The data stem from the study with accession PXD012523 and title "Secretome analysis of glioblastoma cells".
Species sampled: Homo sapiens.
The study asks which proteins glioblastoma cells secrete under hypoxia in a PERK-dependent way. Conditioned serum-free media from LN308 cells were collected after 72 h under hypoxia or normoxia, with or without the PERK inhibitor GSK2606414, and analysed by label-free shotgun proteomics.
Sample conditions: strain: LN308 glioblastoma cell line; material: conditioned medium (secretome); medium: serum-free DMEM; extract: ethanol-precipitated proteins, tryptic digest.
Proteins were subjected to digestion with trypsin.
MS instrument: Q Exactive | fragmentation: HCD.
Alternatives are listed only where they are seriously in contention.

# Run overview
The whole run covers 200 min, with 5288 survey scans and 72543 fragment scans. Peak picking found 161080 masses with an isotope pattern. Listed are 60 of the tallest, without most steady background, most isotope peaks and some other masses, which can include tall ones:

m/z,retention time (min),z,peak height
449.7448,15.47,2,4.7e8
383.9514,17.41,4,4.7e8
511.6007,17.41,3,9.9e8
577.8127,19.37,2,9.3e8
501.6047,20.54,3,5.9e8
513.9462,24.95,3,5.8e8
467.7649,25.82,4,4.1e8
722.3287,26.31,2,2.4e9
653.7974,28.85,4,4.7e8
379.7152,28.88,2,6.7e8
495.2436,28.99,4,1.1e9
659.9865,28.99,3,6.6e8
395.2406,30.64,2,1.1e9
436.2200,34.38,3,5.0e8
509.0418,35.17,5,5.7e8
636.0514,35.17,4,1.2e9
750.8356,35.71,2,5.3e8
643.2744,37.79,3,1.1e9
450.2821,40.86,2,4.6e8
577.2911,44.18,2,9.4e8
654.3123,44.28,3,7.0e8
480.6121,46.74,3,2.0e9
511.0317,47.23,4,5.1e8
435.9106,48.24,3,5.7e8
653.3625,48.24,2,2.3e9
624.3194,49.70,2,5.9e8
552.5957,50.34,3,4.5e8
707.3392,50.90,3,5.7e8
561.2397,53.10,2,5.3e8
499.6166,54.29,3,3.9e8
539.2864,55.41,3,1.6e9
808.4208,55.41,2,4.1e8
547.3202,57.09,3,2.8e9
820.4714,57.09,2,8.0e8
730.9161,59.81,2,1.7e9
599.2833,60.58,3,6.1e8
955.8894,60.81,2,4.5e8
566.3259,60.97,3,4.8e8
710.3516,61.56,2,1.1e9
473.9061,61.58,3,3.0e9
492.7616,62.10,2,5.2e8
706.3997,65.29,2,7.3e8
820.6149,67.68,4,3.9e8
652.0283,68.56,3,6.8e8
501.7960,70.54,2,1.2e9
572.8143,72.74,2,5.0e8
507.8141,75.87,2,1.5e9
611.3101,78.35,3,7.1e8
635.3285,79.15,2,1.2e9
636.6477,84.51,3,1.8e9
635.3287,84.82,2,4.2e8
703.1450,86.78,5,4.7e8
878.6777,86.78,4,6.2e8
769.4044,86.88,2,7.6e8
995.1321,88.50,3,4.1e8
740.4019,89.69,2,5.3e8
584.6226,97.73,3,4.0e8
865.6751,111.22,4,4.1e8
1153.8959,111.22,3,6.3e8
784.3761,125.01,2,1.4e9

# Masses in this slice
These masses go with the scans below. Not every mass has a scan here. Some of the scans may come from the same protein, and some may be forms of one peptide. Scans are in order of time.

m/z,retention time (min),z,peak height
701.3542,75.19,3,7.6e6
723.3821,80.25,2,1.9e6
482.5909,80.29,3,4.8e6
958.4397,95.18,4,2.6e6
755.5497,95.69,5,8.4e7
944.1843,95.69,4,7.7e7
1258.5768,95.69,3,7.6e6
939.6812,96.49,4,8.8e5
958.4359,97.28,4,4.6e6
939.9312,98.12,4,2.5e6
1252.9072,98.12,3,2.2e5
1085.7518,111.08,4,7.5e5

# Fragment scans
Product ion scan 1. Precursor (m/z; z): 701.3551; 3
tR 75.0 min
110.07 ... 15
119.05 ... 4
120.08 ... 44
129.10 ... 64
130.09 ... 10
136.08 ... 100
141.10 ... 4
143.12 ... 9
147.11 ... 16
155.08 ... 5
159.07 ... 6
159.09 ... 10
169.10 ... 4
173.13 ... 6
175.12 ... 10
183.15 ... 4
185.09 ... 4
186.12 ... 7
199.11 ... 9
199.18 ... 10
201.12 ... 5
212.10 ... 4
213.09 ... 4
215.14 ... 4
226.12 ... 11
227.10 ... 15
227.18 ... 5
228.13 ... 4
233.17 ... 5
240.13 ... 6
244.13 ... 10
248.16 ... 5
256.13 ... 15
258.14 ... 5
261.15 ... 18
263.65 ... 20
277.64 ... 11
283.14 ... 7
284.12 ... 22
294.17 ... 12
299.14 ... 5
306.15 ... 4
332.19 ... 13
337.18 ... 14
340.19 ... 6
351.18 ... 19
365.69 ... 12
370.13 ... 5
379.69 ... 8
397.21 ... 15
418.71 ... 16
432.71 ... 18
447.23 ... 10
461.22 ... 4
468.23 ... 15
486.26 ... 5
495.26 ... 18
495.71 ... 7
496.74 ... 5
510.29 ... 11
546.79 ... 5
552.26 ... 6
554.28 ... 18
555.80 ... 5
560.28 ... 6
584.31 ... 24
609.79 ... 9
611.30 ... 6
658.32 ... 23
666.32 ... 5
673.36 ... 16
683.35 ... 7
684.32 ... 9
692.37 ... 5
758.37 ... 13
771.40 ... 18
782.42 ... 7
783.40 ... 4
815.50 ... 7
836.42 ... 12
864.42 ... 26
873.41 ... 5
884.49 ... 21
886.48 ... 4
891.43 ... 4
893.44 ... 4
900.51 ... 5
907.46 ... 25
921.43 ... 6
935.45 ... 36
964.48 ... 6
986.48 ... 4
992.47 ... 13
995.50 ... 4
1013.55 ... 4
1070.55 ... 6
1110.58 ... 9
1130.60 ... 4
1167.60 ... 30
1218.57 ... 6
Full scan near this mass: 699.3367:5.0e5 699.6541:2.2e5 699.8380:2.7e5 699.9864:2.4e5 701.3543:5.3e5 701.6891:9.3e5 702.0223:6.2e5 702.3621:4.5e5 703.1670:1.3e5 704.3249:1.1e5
Proposed peptide: RHPYFYAPE[Carbamidomethyl]LLYYANK
Certainty: fair, 75%
Other possibilities: none
Peak assignments: y1 = 147.11, y2 = 261.15, y3 = 332.19, y4 = 495.26, y5 = 658.32, y6 = 771.40, y7 = 884.49, y8 = 1070.55, y9 = 1167.60, y9^2 = 584.31, b2 = 294.17, b4 = 554.28, b4^2 = 277.64, b5^2 = 351.18, b6 = 864.42, b6^2 = 432.71, b7 = 935.45, b7^2 = 468.23, b9 = 1218.57, b9^2 = 609.79, b10^2 = 666.32, y1-H2O = 129.10, y1-NH3 = 130.09, y2-NH3 = 244.13, y15-H2O^2 = 964.48, b5-H2O = 683.35, a6 = 836.42, a7 = 907.46, AP-CO internal = 141.10, AP internal = 169.10, LL-CO internal = 199.18, LL internal = 227.18, PE[Carbamidomethyl]-CO internal = 256.13, PE[Carbamidomethyl] internal = 284.12, PE[Carbamidomethyl]L internal = 397.21, PE[Carbamidomethyl]LL internal = 510.29, PE[Carbamidomethyl]LLY internal = 673.36, immonium H = 110.07, immonium F = 120.08, immonium Y = 136.08

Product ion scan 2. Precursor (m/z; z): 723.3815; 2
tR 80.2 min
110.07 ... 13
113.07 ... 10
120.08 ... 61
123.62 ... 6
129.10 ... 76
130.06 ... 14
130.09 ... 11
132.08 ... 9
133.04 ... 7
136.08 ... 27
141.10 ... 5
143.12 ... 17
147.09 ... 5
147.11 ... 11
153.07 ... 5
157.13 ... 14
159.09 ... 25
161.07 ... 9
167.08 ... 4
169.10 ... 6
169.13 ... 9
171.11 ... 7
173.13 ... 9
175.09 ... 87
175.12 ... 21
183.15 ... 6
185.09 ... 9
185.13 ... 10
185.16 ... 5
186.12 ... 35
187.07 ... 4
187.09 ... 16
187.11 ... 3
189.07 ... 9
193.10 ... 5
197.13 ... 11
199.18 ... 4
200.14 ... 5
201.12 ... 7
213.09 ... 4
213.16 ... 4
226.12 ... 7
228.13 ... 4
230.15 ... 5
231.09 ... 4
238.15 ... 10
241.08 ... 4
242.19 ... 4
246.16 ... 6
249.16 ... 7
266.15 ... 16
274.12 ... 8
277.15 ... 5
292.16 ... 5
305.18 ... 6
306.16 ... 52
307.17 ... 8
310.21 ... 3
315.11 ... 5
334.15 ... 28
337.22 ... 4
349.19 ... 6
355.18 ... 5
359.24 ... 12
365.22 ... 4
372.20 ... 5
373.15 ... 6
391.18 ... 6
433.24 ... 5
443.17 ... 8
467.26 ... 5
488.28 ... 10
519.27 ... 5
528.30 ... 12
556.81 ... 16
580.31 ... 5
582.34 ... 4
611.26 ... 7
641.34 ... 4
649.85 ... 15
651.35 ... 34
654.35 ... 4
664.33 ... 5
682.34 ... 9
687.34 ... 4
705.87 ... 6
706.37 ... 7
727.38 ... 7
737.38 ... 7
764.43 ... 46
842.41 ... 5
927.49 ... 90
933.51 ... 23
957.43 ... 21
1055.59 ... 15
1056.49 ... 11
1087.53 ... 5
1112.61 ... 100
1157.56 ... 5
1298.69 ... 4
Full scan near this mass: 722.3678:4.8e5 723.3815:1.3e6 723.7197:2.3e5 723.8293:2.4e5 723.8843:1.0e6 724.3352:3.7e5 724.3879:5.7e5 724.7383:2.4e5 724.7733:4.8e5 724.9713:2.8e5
Proposed peptide: FWGKYLYEIAR
Certainty: firm, 99%
Other possibilities: none
Peak assignments: y1 = 175.12, y2 = 246.16, y3 = 359.24, y4 = 488.28, y5 = 651.35, y6 = 764.43, y7 = 927.49, y8 = 1055.59, y8^2 = 528.30, y9 = 1112.61, y9^2 = 556.81, y10 = 1298.69, y10^2 = 649.85, b2 = 334.15, b3 = 391.18, b4 = 519.27, b5 = 682.34, y10-NH3^2 = 641.34, b5-H2O = 664.33, a2 = 306.16, IA-CO internal = 157.13, IA internal = 185.13, GK internal = 186.12, YL-CO internal = 249.16, YL internal = 277.15, KY internal = 292.16, GKY internal = 349.19, WGK internal = 372.20, immonium F = 120.08, immonium Y = 136.08, immonium W = 159.09

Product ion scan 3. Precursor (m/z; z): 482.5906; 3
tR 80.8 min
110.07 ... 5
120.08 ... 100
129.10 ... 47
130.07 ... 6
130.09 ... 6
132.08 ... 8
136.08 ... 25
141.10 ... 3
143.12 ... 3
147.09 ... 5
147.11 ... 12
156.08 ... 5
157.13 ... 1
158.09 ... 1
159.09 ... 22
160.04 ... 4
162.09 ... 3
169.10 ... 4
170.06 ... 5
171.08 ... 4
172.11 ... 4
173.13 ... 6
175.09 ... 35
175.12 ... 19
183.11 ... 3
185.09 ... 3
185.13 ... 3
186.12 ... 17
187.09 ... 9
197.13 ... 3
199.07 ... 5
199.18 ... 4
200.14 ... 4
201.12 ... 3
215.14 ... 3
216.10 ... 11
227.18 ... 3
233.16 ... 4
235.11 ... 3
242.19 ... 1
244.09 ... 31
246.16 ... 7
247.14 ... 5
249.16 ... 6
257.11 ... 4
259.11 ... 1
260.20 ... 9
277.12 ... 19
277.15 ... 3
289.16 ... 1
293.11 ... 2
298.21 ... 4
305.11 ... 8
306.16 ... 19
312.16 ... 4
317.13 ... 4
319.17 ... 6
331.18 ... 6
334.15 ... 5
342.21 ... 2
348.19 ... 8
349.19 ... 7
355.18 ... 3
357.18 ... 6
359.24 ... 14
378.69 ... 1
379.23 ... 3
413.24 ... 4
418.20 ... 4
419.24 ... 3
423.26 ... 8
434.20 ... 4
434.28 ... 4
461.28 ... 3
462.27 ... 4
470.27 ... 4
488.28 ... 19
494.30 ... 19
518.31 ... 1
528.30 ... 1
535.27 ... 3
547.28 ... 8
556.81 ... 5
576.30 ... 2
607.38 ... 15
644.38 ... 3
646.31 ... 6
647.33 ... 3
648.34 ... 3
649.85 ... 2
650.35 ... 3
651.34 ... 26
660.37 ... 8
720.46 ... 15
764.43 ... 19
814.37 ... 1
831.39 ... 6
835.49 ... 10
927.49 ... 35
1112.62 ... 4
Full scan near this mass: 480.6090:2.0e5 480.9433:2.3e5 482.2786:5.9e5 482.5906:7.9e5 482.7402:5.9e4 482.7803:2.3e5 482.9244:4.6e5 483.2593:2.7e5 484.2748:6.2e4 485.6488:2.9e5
Same neutral mass as scan 2, in a different charge state. Recurring here: scan 2's y4, y5, y6, y7, y8^2, y9, y9^2 and y10^2.
Proposed peptide: FWGKYLYEIAR
Certainty: firm, 99%
Other possibilities: none
Peak assignments: y1 = 175.12, y2 = 246.16, y3 = 359.24, y4 = 488.28, y5 = 651.34, y6 = 764.43, y7 = 927.49, y8^2 = 528.30, y9 = 1112.62, y9^2 = 556.81, y10^2 = 649.85, b2 = 334.15, y1-NH3 = 158.09, y4-H2O = 470.27, a2 = 306.16, GKY internal = 349.19, GKYL internal = 462.27, immonium F = 120.08, immonium Y = 136.08, immonium W = 159.09

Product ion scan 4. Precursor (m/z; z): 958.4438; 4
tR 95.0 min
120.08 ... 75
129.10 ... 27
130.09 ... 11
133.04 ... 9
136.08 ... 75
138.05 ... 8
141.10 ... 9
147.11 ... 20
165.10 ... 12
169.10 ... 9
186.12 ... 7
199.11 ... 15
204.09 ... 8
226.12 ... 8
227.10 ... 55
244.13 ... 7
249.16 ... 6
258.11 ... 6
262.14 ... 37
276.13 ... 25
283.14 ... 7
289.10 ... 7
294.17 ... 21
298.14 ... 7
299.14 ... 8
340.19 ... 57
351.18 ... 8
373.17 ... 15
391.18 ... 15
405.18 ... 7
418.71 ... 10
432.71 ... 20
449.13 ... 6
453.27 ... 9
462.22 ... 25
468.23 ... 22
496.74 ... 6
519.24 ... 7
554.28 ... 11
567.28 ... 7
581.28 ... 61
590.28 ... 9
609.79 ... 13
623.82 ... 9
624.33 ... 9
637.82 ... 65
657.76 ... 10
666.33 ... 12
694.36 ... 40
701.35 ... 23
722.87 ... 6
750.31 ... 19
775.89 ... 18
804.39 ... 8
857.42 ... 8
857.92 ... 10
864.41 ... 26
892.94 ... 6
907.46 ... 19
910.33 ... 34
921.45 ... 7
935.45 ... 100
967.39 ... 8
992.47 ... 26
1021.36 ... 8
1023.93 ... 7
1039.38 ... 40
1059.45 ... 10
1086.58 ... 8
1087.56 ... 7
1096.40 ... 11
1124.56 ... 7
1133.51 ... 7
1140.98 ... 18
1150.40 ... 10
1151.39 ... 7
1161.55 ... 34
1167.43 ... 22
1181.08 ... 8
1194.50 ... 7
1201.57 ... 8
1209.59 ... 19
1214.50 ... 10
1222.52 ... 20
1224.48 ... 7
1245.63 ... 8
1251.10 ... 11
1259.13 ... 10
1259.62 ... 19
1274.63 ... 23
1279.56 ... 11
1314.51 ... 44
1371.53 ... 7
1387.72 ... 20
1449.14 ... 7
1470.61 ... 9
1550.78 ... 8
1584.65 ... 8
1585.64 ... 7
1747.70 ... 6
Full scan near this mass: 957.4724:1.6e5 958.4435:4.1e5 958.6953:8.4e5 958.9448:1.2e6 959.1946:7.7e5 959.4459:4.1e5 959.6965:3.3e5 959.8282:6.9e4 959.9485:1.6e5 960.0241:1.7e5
Proposed peptide: RHPYFYAPELLYYANK[Carbamidomethyl]YNGVFQEC[Carbamidomethyl]C[Carbamidomethyl]QAEDK
Certainty: fair, 70%
Other possibilities: none
Peak assignments: y1 = 147.11, y2 = 262.14, y3 = 391.18, y4 = 462.22, y5 = 590.28, y6 = 750.31, y7 = 910.33, y8 = 1039.38, y9 = 1167.43, y10 = 1314.51, y10^2 = 657.76, y12 = 1470.61, y13 = 1584.65, y14 = 1747.70, y16^2 = 1023.93, y17^2 = 1059.45, y18^2 = 1140.98, y19^2 = 1222.52, b2 = 294.17, b4 = 554.28, b5 = 701.35, b5^2 = 351.18, b6 = 864.41, b6^2 = 432.71, b7 = 935.45, b7^2 = 468.23, b9 = 1161.55, b9^2 = 581.28, b10 = 1274.63, b10^2 = 637.82, b11 = 1387.72, b11^2 = 694.36, b12 = 1550.78, b12^2 = 775.89, b13^2 = 857.42, b14^2 = 892.94, b18^2 = 1181.08, b19^2 = 1209.59, y1-H2O = 129.10, y1-NH3 = 130.09, y2-H2O = 244.13, y3-H2O = 373.17, y8-H2O = 1021.36, a7 = 907.46, AP-CO internal = 141.10, AP internal = 169.10, PE-CO internal = 199.11, PE internal = 227.10, QE internal = 258.11, FQ internal = 276.13, C[Carbamidomethyl]Q internal = 289.10, APE internal = 298.14, PEL internal = 340.19, FQE internal = 405.18, C[Carbamidomethyl]C[Carbamidomethyl]Q internal = 449.13, PELL internal = 453.27, immonium F = 120.08, immonium C(cam) = 133.04, immonium Y = 136.08, b13^2 M+1 = 857.92

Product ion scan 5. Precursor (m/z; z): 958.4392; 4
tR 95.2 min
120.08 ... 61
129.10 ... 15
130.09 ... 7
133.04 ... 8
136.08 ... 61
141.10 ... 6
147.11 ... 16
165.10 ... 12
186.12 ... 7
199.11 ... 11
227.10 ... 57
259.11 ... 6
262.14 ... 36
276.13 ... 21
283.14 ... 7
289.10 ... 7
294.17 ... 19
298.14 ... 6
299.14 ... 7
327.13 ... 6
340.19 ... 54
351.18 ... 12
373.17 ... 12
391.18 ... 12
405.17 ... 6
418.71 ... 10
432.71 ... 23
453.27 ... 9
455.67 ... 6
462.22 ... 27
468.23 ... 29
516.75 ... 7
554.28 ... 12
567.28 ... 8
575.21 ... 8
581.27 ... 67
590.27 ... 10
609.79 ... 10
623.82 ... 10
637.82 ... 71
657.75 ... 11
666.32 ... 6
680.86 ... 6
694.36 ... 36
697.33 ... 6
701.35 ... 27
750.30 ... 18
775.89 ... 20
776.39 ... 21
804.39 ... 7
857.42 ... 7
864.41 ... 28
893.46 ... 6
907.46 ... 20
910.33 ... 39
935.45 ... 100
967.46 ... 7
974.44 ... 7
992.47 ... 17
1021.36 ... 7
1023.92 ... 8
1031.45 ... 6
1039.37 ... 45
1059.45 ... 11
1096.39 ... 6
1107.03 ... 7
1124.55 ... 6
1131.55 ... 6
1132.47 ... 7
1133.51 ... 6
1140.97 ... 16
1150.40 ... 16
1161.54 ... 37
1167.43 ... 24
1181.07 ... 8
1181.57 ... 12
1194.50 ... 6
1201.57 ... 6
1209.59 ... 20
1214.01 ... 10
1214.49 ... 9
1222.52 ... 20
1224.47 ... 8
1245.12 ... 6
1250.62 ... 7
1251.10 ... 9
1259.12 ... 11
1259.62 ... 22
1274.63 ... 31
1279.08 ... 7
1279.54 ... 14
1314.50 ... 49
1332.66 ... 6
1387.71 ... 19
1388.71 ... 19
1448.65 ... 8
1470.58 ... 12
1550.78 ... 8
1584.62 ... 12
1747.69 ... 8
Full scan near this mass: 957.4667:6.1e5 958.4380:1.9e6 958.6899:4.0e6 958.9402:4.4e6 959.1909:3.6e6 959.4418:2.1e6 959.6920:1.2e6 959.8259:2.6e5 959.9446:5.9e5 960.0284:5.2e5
Proposed peptide: RHPYFYAPELLYYANK[Carbamidomethyl]YNGVFQEC[Carbamidomethyl]C[Carbamidomethyl]QAEDK
Certainty: fair, 70%
Other possibilities: none
Peak assignments: y1 = 147.11, y2 = 262.14, y3 = 391.18, y4 = 462.22, y5 = 590.27, y6 = 750.30, y7 = 910.33, y7^2 = 455.67, y8 = 1039.37, y9 = 1167.43, y10 = 1314.50, y10^2 = 657.75, y12 = 1470.58, y13 = 1584.62, y14 = 1747.69, y16^2 = 1023.92, y17^2 = 1059.45, y18^2 = 1140.97, y19^2 = 1222.52, y23^2 = 1448.65, b2 = 294.17, b4 = 554.28, b5 = 701.35, b5^2 = 351.18, b6 = 864.41, b6^2 = 432.71, b7 = 935.45, b7^2 = 468.23, b8^2 = 516.75, b9 = 1161.54, b9^2 = 581.27, b10 = 1274.63, b10^2 = 637.82, b11 = 1387.71, b11^2 = 694.36, b12 = 1550.78, b12^2 = 775.89, b13^2 = 857.42, b18^2 = 1181.07, b19^2 = 1209.59, b20^2 = 1259.12, b21^2 = 1332.66, y1-H2O = 129.10, y1-NH3 = 130.09, y3-H2O = 373.17, y8-H2O = 1021.36, y9-NH3 = 1150.40, y9-H2O^2 = 575.21, y18-NH3^2 = 1132.47, y19-NH3^2 = 1214.01, a7 = 907.46, PE-CO internal = 199.11, PE internal = 227.10, FQ internal = 276.13, C[Carbamidomethyl]Q internal = 289.10, APE internal = 298.14, YY-CO internal = 299.14, YY internal = 327.13, PEL internal = 340.19, FQE internal = 405.17, PELL internal = 453.27, immonium F = 120.08, immonium C(cam) = 133.04, immonium Y = 136.08, b12^2 M+1 = 776.39, b18^2 M+1 = 1181.57, b20^2 M+1 = 1259.62, b11 M+1 = 1388.71

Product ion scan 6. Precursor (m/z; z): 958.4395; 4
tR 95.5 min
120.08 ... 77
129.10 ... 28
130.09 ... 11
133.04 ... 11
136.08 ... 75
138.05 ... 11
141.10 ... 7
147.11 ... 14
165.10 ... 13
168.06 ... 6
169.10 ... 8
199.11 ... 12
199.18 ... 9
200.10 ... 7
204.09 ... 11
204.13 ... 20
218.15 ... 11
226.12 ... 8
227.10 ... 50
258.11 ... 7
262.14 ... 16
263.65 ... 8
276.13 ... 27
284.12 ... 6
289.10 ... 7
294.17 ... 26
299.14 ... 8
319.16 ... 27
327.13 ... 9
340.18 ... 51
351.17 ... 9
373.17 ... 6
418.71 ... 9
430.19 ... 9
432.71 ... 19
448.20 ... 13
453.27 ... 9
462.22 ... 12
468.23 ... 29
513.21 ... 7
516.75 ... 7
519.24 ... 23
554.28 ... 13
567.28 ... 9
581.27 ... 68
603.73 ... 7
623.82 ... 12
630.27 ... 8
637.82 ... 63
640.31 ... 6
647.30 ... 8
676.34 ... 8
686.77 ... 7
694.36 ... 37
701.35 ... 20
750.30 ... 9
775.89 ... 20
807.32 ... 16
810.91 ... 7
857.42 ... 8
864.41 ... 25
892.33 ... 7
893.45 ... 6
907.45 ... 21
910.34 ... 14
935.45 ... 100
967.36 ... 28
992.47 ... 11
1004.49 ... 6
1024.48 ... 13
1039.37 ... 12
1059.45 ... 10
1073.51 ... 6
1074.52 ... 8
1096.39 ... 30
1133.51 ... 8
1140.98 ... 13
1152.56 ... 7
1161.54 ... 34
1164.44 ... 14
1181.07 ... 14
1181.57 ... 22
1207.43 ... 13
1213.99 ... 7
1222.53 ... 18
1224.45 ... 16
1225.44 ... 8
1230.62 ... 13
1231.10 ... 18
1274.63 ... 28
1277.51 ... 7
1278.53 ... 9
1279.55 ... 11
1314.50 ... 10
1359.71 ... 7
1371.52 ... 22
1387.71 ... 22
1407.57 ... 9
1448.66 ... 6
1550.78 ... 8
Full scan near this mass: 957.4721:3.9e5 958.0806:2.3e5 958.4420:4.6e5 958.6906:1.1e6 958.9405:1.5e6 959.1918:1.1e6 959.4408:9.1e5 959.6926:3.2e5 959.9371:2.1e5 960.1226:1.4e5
Proposed peptide: RHPYFYAPELLYYANKYNGVFQEC[Carbamidomethyl]C[Carbamidomethyl]QAE[Carbamidomethyl]DK
Certainty: tentative, 45%
Other possibilities: RHPYFYAPELLYYANKYNGVFQEC[Carbamidomethyl]C[Carbamidomethyl]QAED[Carbamidomethyl]K [speculative, 30%]
The doubt is over which residue is modified.
Peak assignments, taking the likeliest candidate: y1 = 147.11, y2 = 262.14, y3 = 448.20, y4 = 519.24, y5 = 647.30, y6 = 807.32, y7 = 967.36, y8 = 1096.39, y9 = 1224.45, y10 = 1371.52, y17^2 = 1059.45, y18^2 = 1140.98, y19^2 = 1222.53, b2 = 294.17, b4 = 554.28, b5 = 701.35, b5^2 = 351.17, b6 = 864.41, b6^2 = 432.71, b7 = 935.45, b7^2 = 468.23, b8^2 = 516.75, b9 = 1161.54, b9^2 = 581.27, b10 = 1274.63, b10^2 = 637.82, b11 = 1387.71, b11^2 = 694.36, b12 = 1550.78, b12^2 = 775.89, b13^2 = 857.42, b16^3 = 676.34, b18^2 = 1152.56, b19^2 = 1181.07, b20^2 = 1230.62, y1-H2O = 129.10, y1-NH3 = 130.09, y3-H2O = 430.19, y5-NH3 = 630.27, y9-NH3 = 1207.43, y9-H2O^2 = 603.73, y19-NH3^2 = 1213.99, a7 = 907.45, a11 = 1359.71, AP-CO internal = 141.10, AP internal = 169.10, PE-CO internal = 199.11, QA internal = 200.10, PE internal = 227.10, QE internal = 258.11, FQ internal = 276.13, C[Carbamidomethyl]Q internal = 289.10, YY-CO internal = 299.14, YY internal = 327.13, PEL internal = 340.18, PELL internal = 453.27, immonium F = 120.08, immonium C(cam) = 133.04, immonium Y = 136.08, b19^2 M+1 = 1181.57

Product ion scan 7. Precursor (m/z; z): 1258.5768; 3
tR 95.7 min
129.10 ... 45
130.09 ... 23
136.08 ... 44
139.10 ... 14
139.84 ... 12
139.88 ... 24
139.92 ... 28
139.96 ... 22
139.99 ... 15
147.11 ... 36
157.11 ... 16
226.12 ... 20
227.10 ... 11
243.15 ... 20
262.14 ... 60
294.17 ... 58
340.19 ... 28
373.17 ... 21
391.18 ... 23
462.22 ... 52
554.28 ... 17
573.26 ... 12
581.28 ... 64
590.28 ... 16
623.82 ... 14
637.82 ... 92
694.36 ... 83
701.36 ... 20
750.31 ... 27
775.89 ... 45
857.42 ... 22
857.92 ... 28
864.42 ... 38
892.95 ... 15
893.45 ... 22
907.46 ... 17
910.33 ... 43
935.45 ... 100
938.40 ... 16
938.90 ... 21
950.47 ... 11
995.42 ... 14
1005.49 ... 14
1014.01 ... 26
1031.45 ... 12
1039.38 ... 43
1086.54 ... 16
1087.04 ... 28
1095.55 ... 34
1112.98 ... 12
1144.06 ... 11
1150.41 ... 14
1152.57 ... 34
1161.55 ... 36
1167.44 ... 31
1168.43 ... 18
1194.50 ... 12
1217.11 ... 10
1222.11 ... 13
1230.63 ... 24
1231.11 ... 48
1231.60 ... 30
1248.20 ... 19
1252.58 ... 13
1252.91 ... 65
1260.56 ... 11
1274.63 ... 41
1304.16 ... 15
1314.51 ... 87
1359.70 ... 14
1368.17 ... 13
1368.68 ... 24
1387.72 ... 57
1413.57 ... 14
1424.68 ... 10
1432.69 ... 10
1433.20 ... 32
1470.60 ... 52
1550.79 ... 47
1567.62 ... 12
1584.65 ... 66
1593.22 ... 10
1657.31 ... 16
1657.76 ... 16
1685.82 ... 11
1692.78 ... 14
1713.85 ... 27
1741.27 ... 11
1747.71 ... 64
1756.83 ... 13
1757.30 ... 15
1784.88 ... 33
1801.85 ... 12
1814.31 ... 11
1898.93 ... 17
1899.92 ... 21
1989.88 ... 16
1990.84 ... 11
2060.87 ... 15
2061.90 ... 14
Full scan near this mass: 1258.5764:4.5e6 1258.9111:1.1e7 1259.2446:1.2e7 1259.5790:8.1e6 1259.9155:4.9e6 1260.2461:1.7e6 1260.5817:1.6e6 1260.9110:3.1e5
Proposed peptide: RHPYFYAPELLYYANKYNGVFQEC[Carbamidomethyl]C[Carbamidomethyl]QAEDK
Certainty: firm, 99%
Other possibilities: none
Peak assignments: y1 = 147.11, y2 = 262.14, y3 = 391.18, y4 = 462.22, y5 = 590.28, y6 = 750.31, y7 = 910.33, y8 = 1039.38, y9 = 1167.44, y10 = 1314.51, y11 = 1413.57, y12 = 1470.60, y13 = 1584.65, y14 = 1747.71, y15^2 = 938.40, y16^2 = 995.42, y17 = 2060.87, b2 = 294.17, b4 = 554.28, b5 = 701.36, b6 = 864.42, b7 = 935.45, b9 = 1161.55, b9^2 = 581.28, b10 = 1274.63, b10^2 = 637.82, b11 = 1387.72, b11^2 = 694.36, b12 = 1550.79, b12^2 = 775.89, b13 = 1713.85, b13^2 = 857.42, b14 = 1784.88, b14^2 = 892.95, b15 = 1898.93, b16^2 = 1014.01, b17^2 = 1095.55, b18^2 = 1152.57, b20^2 = 1230.63, b21^2 = 1304.16, b22^2 = 1368.17, b23^2 = 1432.69, b29^2 = 1814.31, y1-H2O = 129.10, y1-NH3 = 130.09, y3-H2O = 373.17, y5-NH3 = 573.26, y9-NH3 = 1150.41, y13-NH3 = 1567.62, b16-NH3^2 = 1005.49, b17-H2O^2 = 1086.54, b17-NH3^2 = 1087.04, b18-NH3^2 = 1144.06, b20-NH3^2 = 1222.11, a7 = 907.46, p-H2O^3 = 1252.58, p-NH3^3 = 1252.91, PE internal = 227.10, NK internal = 243.15, PEL internal = 340.19, immonium Y = 136.08, b13^2 M+1 = 857.92, b14^2 M+1 = 893.45, y15^2 M+1 = 938.90, b22^2 M+1 = 1368.68, b23^2 M+1 = 1433.20, b15 M+1 = 1899.92

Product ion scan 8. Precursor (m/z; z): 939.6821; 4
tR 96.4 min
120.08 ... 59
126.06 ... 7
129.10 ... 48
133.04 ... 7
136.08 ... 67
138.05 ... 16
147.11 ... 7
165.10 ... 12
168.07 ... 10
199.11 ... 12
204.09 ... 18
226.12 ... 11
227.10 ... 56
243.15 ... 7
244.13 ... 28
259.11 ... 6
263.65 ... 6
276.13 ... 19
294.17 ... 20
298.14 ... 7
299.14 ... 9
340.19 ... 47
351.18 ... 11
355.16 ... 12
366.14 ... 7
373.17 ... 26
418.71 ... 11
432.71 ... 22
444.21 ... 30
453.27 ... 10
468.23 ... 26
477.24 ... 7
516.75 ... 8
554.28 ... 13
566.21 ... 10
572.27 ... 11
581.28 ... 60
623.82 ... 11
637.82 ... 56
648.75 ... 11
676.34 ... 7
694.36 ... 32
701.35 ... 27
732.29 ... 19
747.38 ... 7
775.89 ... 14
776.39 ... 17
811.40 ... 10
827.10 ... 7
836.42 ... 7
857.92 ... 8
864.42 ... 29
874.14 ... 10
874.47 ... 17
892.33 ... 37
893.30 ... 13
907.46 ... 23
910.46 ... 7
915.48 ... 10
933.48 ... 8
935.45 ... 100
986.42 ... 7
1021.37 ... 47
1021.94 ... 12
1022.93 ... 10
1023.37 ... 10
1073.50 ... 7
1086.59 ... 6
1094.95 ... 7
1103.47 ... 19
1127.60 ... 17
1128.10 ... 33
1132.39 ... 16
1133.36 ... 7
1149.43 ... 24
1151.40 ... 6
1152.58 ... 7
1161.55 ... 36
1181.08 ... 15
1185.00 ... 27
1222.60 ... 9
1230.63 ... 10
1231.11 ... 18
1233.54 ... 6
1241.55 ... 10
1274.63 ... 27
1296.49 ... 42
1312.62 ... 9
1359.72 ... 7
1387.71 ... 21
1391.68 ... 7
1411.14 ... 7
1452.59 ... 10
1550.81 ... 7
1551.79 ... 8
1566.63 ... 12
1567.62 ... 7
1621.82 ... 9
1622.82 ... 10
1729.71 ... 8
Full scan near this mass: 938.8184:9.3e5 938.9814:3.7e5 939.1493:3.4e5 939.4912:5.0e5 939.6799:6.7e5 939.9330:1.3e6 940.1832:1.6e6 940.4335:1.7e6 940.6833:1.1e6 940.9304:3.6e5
Compared with scan 7, this peptide measures about 18.01 Da lighter. Shared peaks include that scan's b9, b9^2, b10, b10^2, b11, b11^2, b12^2 and y1. Shifted by that mass: scan 7's y2 to 244.13, y3 to 373.17, y4 to 444.21, y5 to 572.27, y6 to 732.29.
Proposed peptide: RHPYFYAPELLYYANKYNGVFQEC[Carbamidomethyl]C[Carbamidomethyl]QAED[Dehydrated]K
Certainty: good, 90%
Other possibilities: none
Peak assignments: y1 = 147.11, y2 = 244.13, y3 = 373.17, y4 = 444.21, y5 = 572.27, y6 = 732.29, y7 = 892.33, y8 = 1021.37, y9 = 1149.43, y10 = 1296.49, y10^2 = 648.75, y12 = 1452.59, y13 = 1566.63, y16^2 = 986.42, y17^2 = 1021.94, y18^2 = 1103.47, y19^2 = 1185.00, y20^2 = 1241.55, y23^2 = 1411.14, b2 = 294.17, b4 = 554.28, b5 = 701.35, b5^2 = 351.18, b6 = 864.42, b6^2 = 432.71, b7 = 935.45, b7^2 = 468.23, b8^2 = 516.75, b9 = 1161.55, b9^2 = 581.28, b10 = 1274.63, b10^2 = 637.82, b11 = 1387.71, b11^2 = 694.36, b12^2 = 775.89, b16^3 = 676.34, b19^2 = 1181.08, y1-H2O = 129.10, y2-H2O = 226.12, y2-NH3 = 227.10, y3-H2O = 355.16, y9-H2O^2 = 566.21, y18-NH3^2 = 1094.95, a6 = 836.42, a7 = 907.46, a11 = 1359.72, FQ internal = 276.13, APE internal = 298.14, PEL internal = 340.19, YANK internal = 477.24, immonium F = 120.08, immonium C(cam) = 133.04, immonium Y = 136.08, b12^2 M+1 = 776.39

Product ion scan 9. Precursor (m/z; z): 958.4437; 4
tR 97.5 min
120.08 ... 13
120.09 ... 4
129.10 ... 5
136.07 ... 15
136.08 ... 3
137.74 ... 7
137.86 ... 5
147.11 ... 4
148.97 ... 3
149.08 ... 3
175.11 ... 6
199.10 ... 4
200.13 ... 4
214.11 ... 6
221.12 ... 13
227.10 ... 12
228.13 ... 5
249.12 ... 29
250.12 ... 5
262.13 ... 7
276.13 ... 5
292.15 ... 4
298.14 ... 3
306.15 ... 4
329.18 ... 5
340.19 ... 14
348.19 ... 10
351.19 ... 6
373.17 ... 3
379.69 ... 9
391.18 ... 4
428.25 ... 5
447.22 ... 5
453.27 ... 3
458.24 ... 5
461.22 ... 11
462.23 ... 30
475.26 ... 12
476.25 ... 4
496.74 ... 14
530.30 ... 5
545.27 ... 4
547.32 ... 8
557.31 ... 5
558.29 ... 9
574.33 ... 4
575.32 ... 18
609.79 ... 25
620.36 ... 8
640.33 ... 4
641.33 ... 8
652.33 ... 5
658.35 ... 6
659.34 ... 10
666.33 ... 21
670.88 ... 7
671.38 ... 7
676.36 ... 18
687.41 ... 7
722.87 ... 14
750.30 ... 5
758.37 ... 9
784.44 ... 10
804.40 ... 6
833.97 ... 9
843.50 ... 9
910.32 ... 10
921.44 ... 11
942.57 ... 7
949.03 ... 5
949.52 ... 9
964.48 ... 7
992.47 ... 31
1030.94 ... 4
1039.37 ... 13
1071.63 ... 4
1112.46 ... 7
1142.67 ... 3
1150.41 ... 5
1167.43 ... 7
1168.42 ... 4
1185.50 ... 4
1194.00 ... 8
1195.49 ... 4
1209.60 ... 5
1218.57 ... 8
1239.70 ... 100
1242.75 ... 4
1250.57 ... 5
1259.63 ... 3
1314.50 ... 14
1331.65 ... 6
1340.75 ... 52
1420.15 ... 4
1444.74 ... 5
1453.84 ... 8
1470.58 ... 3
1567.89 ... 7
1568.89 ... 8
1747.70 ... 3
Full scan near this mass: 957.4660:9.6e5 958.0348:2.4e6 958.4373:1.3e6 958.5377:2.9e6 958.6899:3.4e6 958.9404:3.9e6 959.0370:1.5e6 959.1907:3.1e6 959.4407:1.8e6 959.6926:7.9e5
Relative to scan 7, this peptide measures about 57.04 Da heavier. The peaks in common include scan 7's y3, y6, y7, y8, y9, y10, y12 and y14. Shifted by that mass, divided by the ion's charge: that scan's b6 to 921.44, b7 to 992.47, b9 to 1218.57, b9^2 to 609.79, b10 to 1331.65.
Proposed peptide: RH[Carbamidomethyl]PYFYAPELLYYANKYNGVFQEC[Carbamidomethyl]C[Carbamidomethyl]QAEDK
Certainty: tentative, 50%
Other possibilities: [Carbamidomethyl]-RHPYFYAPELLYYANKYNGVFQEC[Carbamidomethyl]C[Carbamidomethyl]QAEDK [speculative, 20%]
The doubt is over which residue is modified.
Peak assignments, taking the likeliest candidate: y3 = 391.18, y6 = 750.30, y7 = 910.32, y8 = 1039.37, y9 = 1167.43, y10 = 1314.50, y12 = 1470.58, y14 = 1747.70, y17^2 = 1030.94, y18^2 = 1112.46, y19^2 = 1194.00, y23^2 = 1420.15, b2 = 351.19, b4^2 = 306.15, b5 = 758.37, b5^2 = 379.69, b6 = 921.44, b6^2 = 461.22, b7 = 992.47, b7^2 = 496.74, b8^2 = 545.27, b9 = 1218.57, b9^2 = 609.79, b10 = 1331.65, b10^2 = 666.33, b11 = 1444.74, b11^2 = 722.87, b12^2 = 804.40, y3-H2O = 373.17, y9-NH3 = 1150.41, y19-NH3^2 = 1185.50, a7 = 964.48, APE internal = 298.14, PEL internal = 340.19, PELL internal = 453.27

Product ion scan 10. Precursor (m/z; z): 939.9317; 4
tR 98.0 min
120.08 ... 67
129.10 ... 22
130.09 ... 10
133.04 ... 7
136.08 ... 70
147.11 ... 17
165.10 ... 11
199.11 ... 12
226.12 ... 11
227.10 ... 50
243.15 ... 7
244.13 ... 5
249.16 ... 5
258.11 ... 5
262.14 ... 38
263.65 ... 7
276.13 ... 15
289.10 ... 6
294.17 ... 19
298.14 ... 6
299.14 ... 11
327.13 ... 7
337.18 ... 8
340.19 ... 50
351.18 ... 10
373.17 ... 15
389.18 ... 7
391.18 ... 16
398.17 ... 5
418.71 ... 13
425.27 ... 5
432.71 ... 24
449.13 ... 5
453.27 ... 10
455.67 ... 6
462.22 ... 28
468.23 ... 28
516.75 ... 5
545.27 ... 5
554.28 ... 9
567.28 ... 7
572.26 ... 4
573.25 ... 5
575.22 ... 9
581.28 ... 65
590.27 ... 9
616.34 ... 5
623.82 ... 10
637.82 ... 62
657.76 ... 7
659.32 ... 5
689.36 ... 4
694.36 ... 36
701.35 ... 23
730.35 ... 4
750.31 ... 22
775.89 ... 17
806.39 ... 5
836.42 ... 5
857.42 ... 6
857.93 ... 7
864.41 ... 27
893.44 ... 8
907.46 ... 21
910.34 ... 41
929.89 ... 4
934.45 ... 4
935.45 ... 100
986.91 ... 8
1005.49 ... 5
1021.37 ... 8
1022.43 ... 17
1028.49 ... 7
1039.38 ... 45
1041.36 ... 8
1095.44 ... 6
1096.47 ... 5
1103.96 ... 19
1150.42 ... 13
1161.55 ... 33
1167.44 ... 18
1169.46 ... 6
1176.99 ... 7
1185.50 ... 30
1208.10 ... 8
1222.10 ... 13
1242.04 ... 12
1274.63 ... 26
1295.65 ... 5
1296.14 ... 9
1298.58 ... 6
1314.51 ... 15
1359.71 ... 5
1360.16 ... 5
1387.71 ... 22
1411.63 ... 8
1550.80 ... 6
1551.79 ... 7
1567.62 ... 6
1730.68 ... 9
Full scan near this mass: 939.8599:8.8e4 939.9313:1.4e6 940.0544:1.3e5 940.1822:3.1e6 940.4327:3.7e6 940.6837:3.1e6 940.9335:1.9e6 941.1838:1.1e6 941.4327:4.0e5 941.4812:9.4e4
Relative to scan 7, the neutral mass is about 17.01 Da lighter. The peaks in common include scan 7's y3, y4, y5, y6, y7, y8, y9 and y10. Moved by the same mass, divided by the ion's charge: scan 7's b20^2 to 1222.10, y13 to 1567.62, y14 to 1730.68, y15^2 to 929.89, y16^2 to 986.91.
Proposed peptide: RHPYFYAPELLYYANKYN[Ammonia-loss]GVFQEC[Carbamidomethyl]C[Carbamidomethyl]QAEDK
Certainty: fair, 65%
Other possibilities: RHPYFYAPELLYYAN[Ammonia-loss]KYNGVFQEC[Carbamidomethyl]C[Carbamidomethyl]QAEDK [speculative, 5%]
The doubt is over which residue is modified.
Peak assignments, taking the likeliest candidate: y1 = 147.11, y2 = 262.14, y3 = 391.18, y4 = 462.22, y5 = 590.27, y6 = 750.31, y7 = 910.34, y7^2 = 455.67, y8 = 1039.38, y9 = 1167.44, y10 = 1314.51, y10^2 = 657.76, y13 = 1567.62, y14 = 1730.68, y15^2 = 929.89, y16^2 = 986.91, y17^2 = 1022.43, y18^2 = 1103.96, y19^2 = 1185.50, y20^2 = 1242.04, y21^2 = 1298.58, y23^2 = 1411.63, b2 = 294.17, b4 = 554.28, b5 = 701.35, b5^2 = 351.18, b6 = 864.41, b6^2 = 432.71, b7 = 935.45, b7^2 = 468.23, b8^2 = 516.75, b9 = 1161.55, b9^2 = 581.28, b10 = 1274.63, b10^2 = 637.82, b11 = 1387.71, b11^2 = 694.36, b12^2 = 775.89, b13^2 = 857.42, b20^2 = 1222.10, y1-H2O = 129.10, y1-NH3 = 130.09, y2-H2O = 244.13, y3-H2O = 373.17, y5-H2O = 572.26, y5-NH3 = 573.25, y8-H2O = 1021.37, y9-NH3 = 1150.42, y9-H2O^2 = 575.22, y19-NH3^2 = 1176.99, a6 = 836.42, a7 = 907.46, PE-CO internal = 199.11, PE internal = 227.10, NK internal = 243.15, QE internal = 258.11, FQ internal = 276.13, C[Carbamidomethyl]Q internal = 289.10, APE internal = 298.14, YY-CO internal = 299.14, YY internal = 327.13, PEL internal = 340.19, KYN[Ammonia-loss] internal = 389.18, YYA internal = 398.17, C[Carbamidomethyl]C[Carbamidomethyl]Q internal = 449.13, PELL internal = 453.27, PELLY internal = 616.34, immonium F = 120.08, immonium C(cam) = 133.04, immonium Y = 136.08, b13^2 M+1 = 857.93

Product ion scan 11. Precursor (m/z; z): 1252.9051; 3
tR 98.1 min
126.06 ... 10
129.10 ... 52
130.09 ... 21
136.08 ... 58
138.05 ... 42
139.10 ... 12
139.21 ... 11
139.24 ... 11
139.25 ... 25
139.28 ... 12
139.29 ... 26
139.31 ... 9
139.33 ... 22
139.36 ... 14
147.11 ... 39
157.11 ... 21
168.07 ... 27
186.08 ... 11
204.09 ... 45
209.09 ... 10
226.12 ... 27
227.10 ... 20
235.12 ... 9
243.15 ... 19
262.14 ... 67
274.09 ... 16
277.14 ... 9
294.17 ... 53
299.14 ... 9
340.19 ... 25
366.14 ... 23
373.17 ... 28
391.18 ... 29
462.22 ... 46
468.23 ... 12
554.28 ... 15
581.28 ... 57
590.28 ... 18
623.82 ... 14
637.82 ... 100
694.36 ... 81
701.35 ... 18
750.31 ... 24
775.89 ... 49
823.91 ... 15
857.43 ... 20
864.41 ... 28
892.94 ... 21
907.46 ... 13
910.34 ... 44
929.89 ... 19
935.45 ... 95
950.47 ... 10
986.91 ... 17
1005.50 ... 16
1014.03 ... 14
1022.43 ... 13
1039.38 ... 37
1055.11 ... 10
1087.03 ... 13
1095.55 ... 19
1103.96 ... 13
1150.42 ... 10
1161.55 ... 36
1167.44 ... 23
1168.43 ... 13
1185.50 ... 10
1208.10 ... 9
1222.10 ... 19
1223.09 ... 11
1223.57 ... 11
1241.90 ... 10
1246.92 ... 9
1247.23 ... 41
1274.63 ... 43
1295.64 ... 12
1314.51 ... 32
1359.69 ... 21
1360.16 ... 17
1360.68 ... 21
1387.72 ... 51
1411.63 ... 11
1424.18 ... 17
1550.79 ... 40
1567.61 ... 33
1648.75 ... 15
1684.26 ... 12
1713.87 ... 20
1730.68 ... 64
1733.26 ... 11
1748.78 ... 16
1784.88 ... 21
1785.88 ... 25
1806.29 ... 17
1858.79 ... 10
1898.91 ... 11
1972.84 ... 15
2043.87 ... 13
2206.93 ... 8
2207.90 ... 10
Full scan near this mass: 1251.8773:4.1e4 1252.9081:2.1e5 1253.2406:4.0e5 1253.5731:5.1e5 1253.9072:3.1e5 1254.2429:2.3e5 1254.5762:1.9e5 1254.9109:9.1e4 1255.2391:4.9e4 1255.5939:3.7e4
Against scan 7, this peptide measures about 17.02 Da lighter. Recurring here: that scan's y3, y4, y5, y6, y7, y8, y9 and y10. Moved by the same mass, divided by the ion's charge: that scan's b20^2 to 1222.10, b21^2 to 1295.64, b23^2 to 1424.18, y13 to 1567.61, y14 to 1730.68.
Proposed peptide: RHPYFYAPELLYYANKYN[Ammonia-loss]GVFQEC[Carbamidomethyl]C[Carbamidomethyl]QAEDK
Certainty: fair, 70%
Other possibilities: none
Peak assignments: y1 = 147.11, y2 = 262.14, y3 = 391.18, y4 = 462.22, y5 = 590.28, y6 = 750.31, y7 = 910.34, y8 = 1039.38, y9 = 1167.44, y10 = 1314.51, y13 = 1567.61, y14 = 1730.68, y15 = 1858.79, y15^2 = 929.89, y16 = 1972.84, y16^2 = 986.91, y17 = 2043.87, y17^2 = 1022.43, y18 = 2206.93, y18^2 = 1103.96, y19^2 = 1185.50, y23^2 = 1411.63, b2 = 294.17, b4 = 554.28, b5 = 701.35, b6 = 864.41, b7 = 935.45, b7^2 = 468.23, b9 = 1161.55, b9^2 = 581.28, b10 = 1274.63, b10^2 = 637.82, b11 = 1387.72, b11^2 = 694.36, b12 = 1550.79, b12^2 = 775.89, b13^2 = 857.43, b14 = 1784.88, b14^2 = 892.94, b15 = 1898.91, b17^2 = 1095.55, b20^2 = 1222.10, b21^2 = 1295.64, b23^2 = 1424.18, y1-H2O = 129.10, y1-NH3 = 130.09, y3-H2O = 373.17, y9-NH3 = 1150.42, b2-NH3 = 277.14, b16-NH3^2 = 1005.50, b17-NH3^2 = 1087.03, a7 = 907.46, p-NH3^3 = 1247.23, PE-H2O internal = 209.09, PE internal = 227.10, NK internal = 243.15, PEL internal = 340.19, immonium Y = 136.08, b14 M+1 = 1785.88

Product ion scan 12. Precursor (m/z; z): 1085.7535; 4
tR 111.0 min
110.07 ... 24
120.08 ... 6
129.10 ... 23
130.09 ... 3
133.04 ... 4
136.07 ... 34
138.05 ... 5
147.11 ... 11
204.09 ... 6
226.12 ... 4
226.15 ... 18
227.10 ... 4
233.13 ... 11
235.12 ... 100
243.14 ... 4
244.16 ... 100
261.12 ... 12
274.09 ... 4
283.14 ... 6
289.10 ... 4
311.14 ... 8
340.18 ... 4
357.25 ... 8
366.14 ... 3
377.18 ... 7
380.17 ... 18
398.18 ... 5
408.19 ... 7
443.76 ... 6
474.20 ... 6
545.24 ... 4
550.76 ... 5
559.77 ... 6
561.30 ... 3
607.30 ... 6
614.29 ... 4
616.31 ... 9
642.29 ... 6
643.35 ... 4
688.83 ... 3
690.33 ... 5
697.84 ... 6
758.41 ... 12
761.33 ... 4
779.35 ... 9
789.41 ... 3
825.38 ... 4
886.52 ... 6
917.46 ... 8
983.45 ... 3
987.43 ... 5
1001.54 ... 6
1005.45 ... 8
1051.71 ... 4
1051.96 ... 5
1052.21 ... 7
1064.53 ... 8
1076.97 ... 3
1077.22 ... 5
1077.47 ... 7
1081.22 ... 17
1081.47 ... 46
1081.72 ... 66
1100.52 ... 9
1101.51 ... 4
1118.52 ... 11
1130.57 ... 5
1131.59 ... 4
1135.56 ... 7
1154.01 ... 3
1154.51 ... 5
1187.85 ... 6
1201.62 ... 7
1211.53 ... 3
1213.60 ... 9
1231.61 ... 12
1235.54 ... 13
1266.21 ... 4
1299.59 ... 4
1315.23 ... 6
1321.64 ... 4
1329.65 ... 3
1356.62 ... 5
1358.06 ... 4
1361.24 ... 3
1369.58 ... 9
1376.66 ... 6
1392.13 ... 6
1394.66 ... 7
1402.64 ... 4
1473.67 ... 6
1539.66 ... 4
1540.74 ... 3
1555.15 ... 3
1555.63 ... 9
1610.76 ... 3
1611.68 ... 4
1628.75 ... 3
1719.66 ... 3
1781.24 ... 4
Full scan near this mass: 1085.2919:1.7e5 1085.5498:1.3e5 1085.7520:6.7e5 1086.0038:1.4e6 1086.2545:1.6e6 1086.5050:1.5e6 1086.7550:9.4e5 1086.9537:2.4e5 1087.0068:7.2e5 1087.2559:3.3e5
Proposed peptide: HPYFYAPELLYYANKYN[Ammonia-loss]GVFQEC[Carbamidomethyl]C[Carbamidomethyl]QAEDKGAC[Carbamidomethyl]LLPK
Certainty: tentative, 45%
Other possibilities: HPYFYAPELLYYANKYNGVFQ[Ammonia-loss]EC[Carbamidomethyl]C[Carbamidomethyl]QAEDKGAC[Carbamidomethyl]LLPK [speculative, 20%]
The doubt is over which residue is modified.
Peak assignments, taking the likeliest candidate: y1 = 147.11, y2 = 244.16, y3 = 357.25, y8 = 886.52, y8^2 = 443.76, y9 = 1001.54, y10 = 1130.57, y11 = 1201.62, y14^2 = 825.38, y20^2 = 1154.01, y21^2 = 1235.54, y22^2 = 1299.59, y23^2 = 1356.62, y24^2 = 1392.13, y25^2 = 1473.67, b2 = 235.12, b3 = 398.18, b4 = 545.24, b6 = 779.35, b8 = 1005.45, b9 = 1118.52, b9^2 = 559.77, b10 = 1231.61, b10^2 = 616.31, b11 = 1394.66, b11^2 = 697.84, b13 = 1628.75, y1-H2O = 129.10, y1-NH3 = 130.09, y2-H2O = 226.15, b3-H2O = 380.17, b6-H2O = 761.33, b8-H2O = 987.43, b9-H2O = 1100.52, b9-H2O^2 = 550.76, b10-H2O = 1213.60, b10-H2O^2 = 607.30, b11-H2O = 1376.66, b11-H2O^2 = 688.83, b13-H2O = 1610.76, PE internal = 227.10, PY-CO internal = 233.13, NK internal = 243.14, PY internal = 261.12, YF-CO internal = 283.14, C[Carbamidomethyl]Q internal = 289.10, YF internal = 311.14, PEL internal = 340.18, PYF internal = 408.19, YFY internal = 474.20, PYFYA internal = 642.29, immonium H = 110.07, immonium F = 120.08, immonium C(cam) = 133.04, immonium Y = 136.07, y20^2 M+1 = 1154.51

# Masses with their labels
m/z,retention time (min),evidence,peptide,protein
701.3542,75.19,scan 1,RHPYFYAPE[Carbamidomethyl]LLYYANK (uncertain),"ALB of Bos taurus, a contaminant, if the peptide is right"
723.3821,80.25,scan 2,FWGKYLYEIAR,"ALB of Bos taurus, a contaminant"
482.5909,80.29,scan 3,FWGKYLYEIAR,"ALB of Bos taurus, a contaminant"
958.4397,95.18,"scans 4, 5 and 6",RHPYFYAPELLYYANK[Carbamidomethyl]YNGVFQEC[Carbamidomethyl]C[Carbamidomethyl]QAEDK (uncertain),"ALB of Bos taurus, a contaminant, if the peptide is right"
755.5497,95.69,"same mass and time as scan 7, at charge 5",RHPYFYAPELLYYANKYNGVFQEC[Carbamidomethyl]C[Carbamidomethyl]QAEDK,"ALB of Bos taurus, a contaminant"
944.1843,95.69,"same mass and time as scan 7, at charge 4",RHPYFYAPELLYYANKYNGVFQEC[Carbamidomethyl]C[Carbamidomethyl]QAEDK,"ALB of Bos taurus, a contaminant"
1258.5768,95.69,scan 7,RHPYFYAPELLYYANKYNGVFQEC[Carbamidomethyl]C[Carbamidomethyl]QAEDK,"ALB of Bos taurus, a contaminant"
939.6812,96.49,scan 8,RHPYFYAPELLYYANKYNGVFQEC[Carbamidomethyl]C[Carbamidomethyl]QAED[Dehydrated]K,"ALB of Bos taurus, a contaminant"
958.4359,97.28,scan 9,RH[Carbamidomethyl]PYFYAPELLYYANKYNGVFQEC[Carbamidomethyl]C[Carbamidomethyl]QAEDK (uncertain),"ALB of Bos taurus, a contaminant, if the peptide is right"
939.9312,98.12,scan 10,RHPYFYAPELLYYANKYN[Ammonia-loss]GVFQEC[Carbamidomethyl]C[Carbamidomethyl]QAEDK (uncertain),"ALB of Bos taurus, a contaminant, if the peptide is right"
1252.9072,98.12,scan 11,RHPYFYAPELLYYANKYN[Ammonia-loss]GVFQEC[Carbamidomethyl]C[Carbamidomethyl]QAEDK (uncertain),"ALB of Bos taurus, a contaminant, if the peptide is right"
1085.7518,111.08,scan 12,HPYFYAPELLYYANKYN[Ammonia-loss]GVFQEC[Carbamidomethyl]C[Carbamidomethyl]QAEDKGAC[Carbamidomethyl]LLPK (only a guess),"ALB of Bos taurus, a contaminant, if the peptide is right"

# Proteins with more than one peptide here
- Scans 2, 3, 7 and 8: 2 peptides of Albumin (ALB, P02769, Bos taurus), a common contaminant. These scans cover residues 157-197 of its 607 residues. Scans 1, 4, 5, 6, 9, 10, 11 and 12 may belong here too.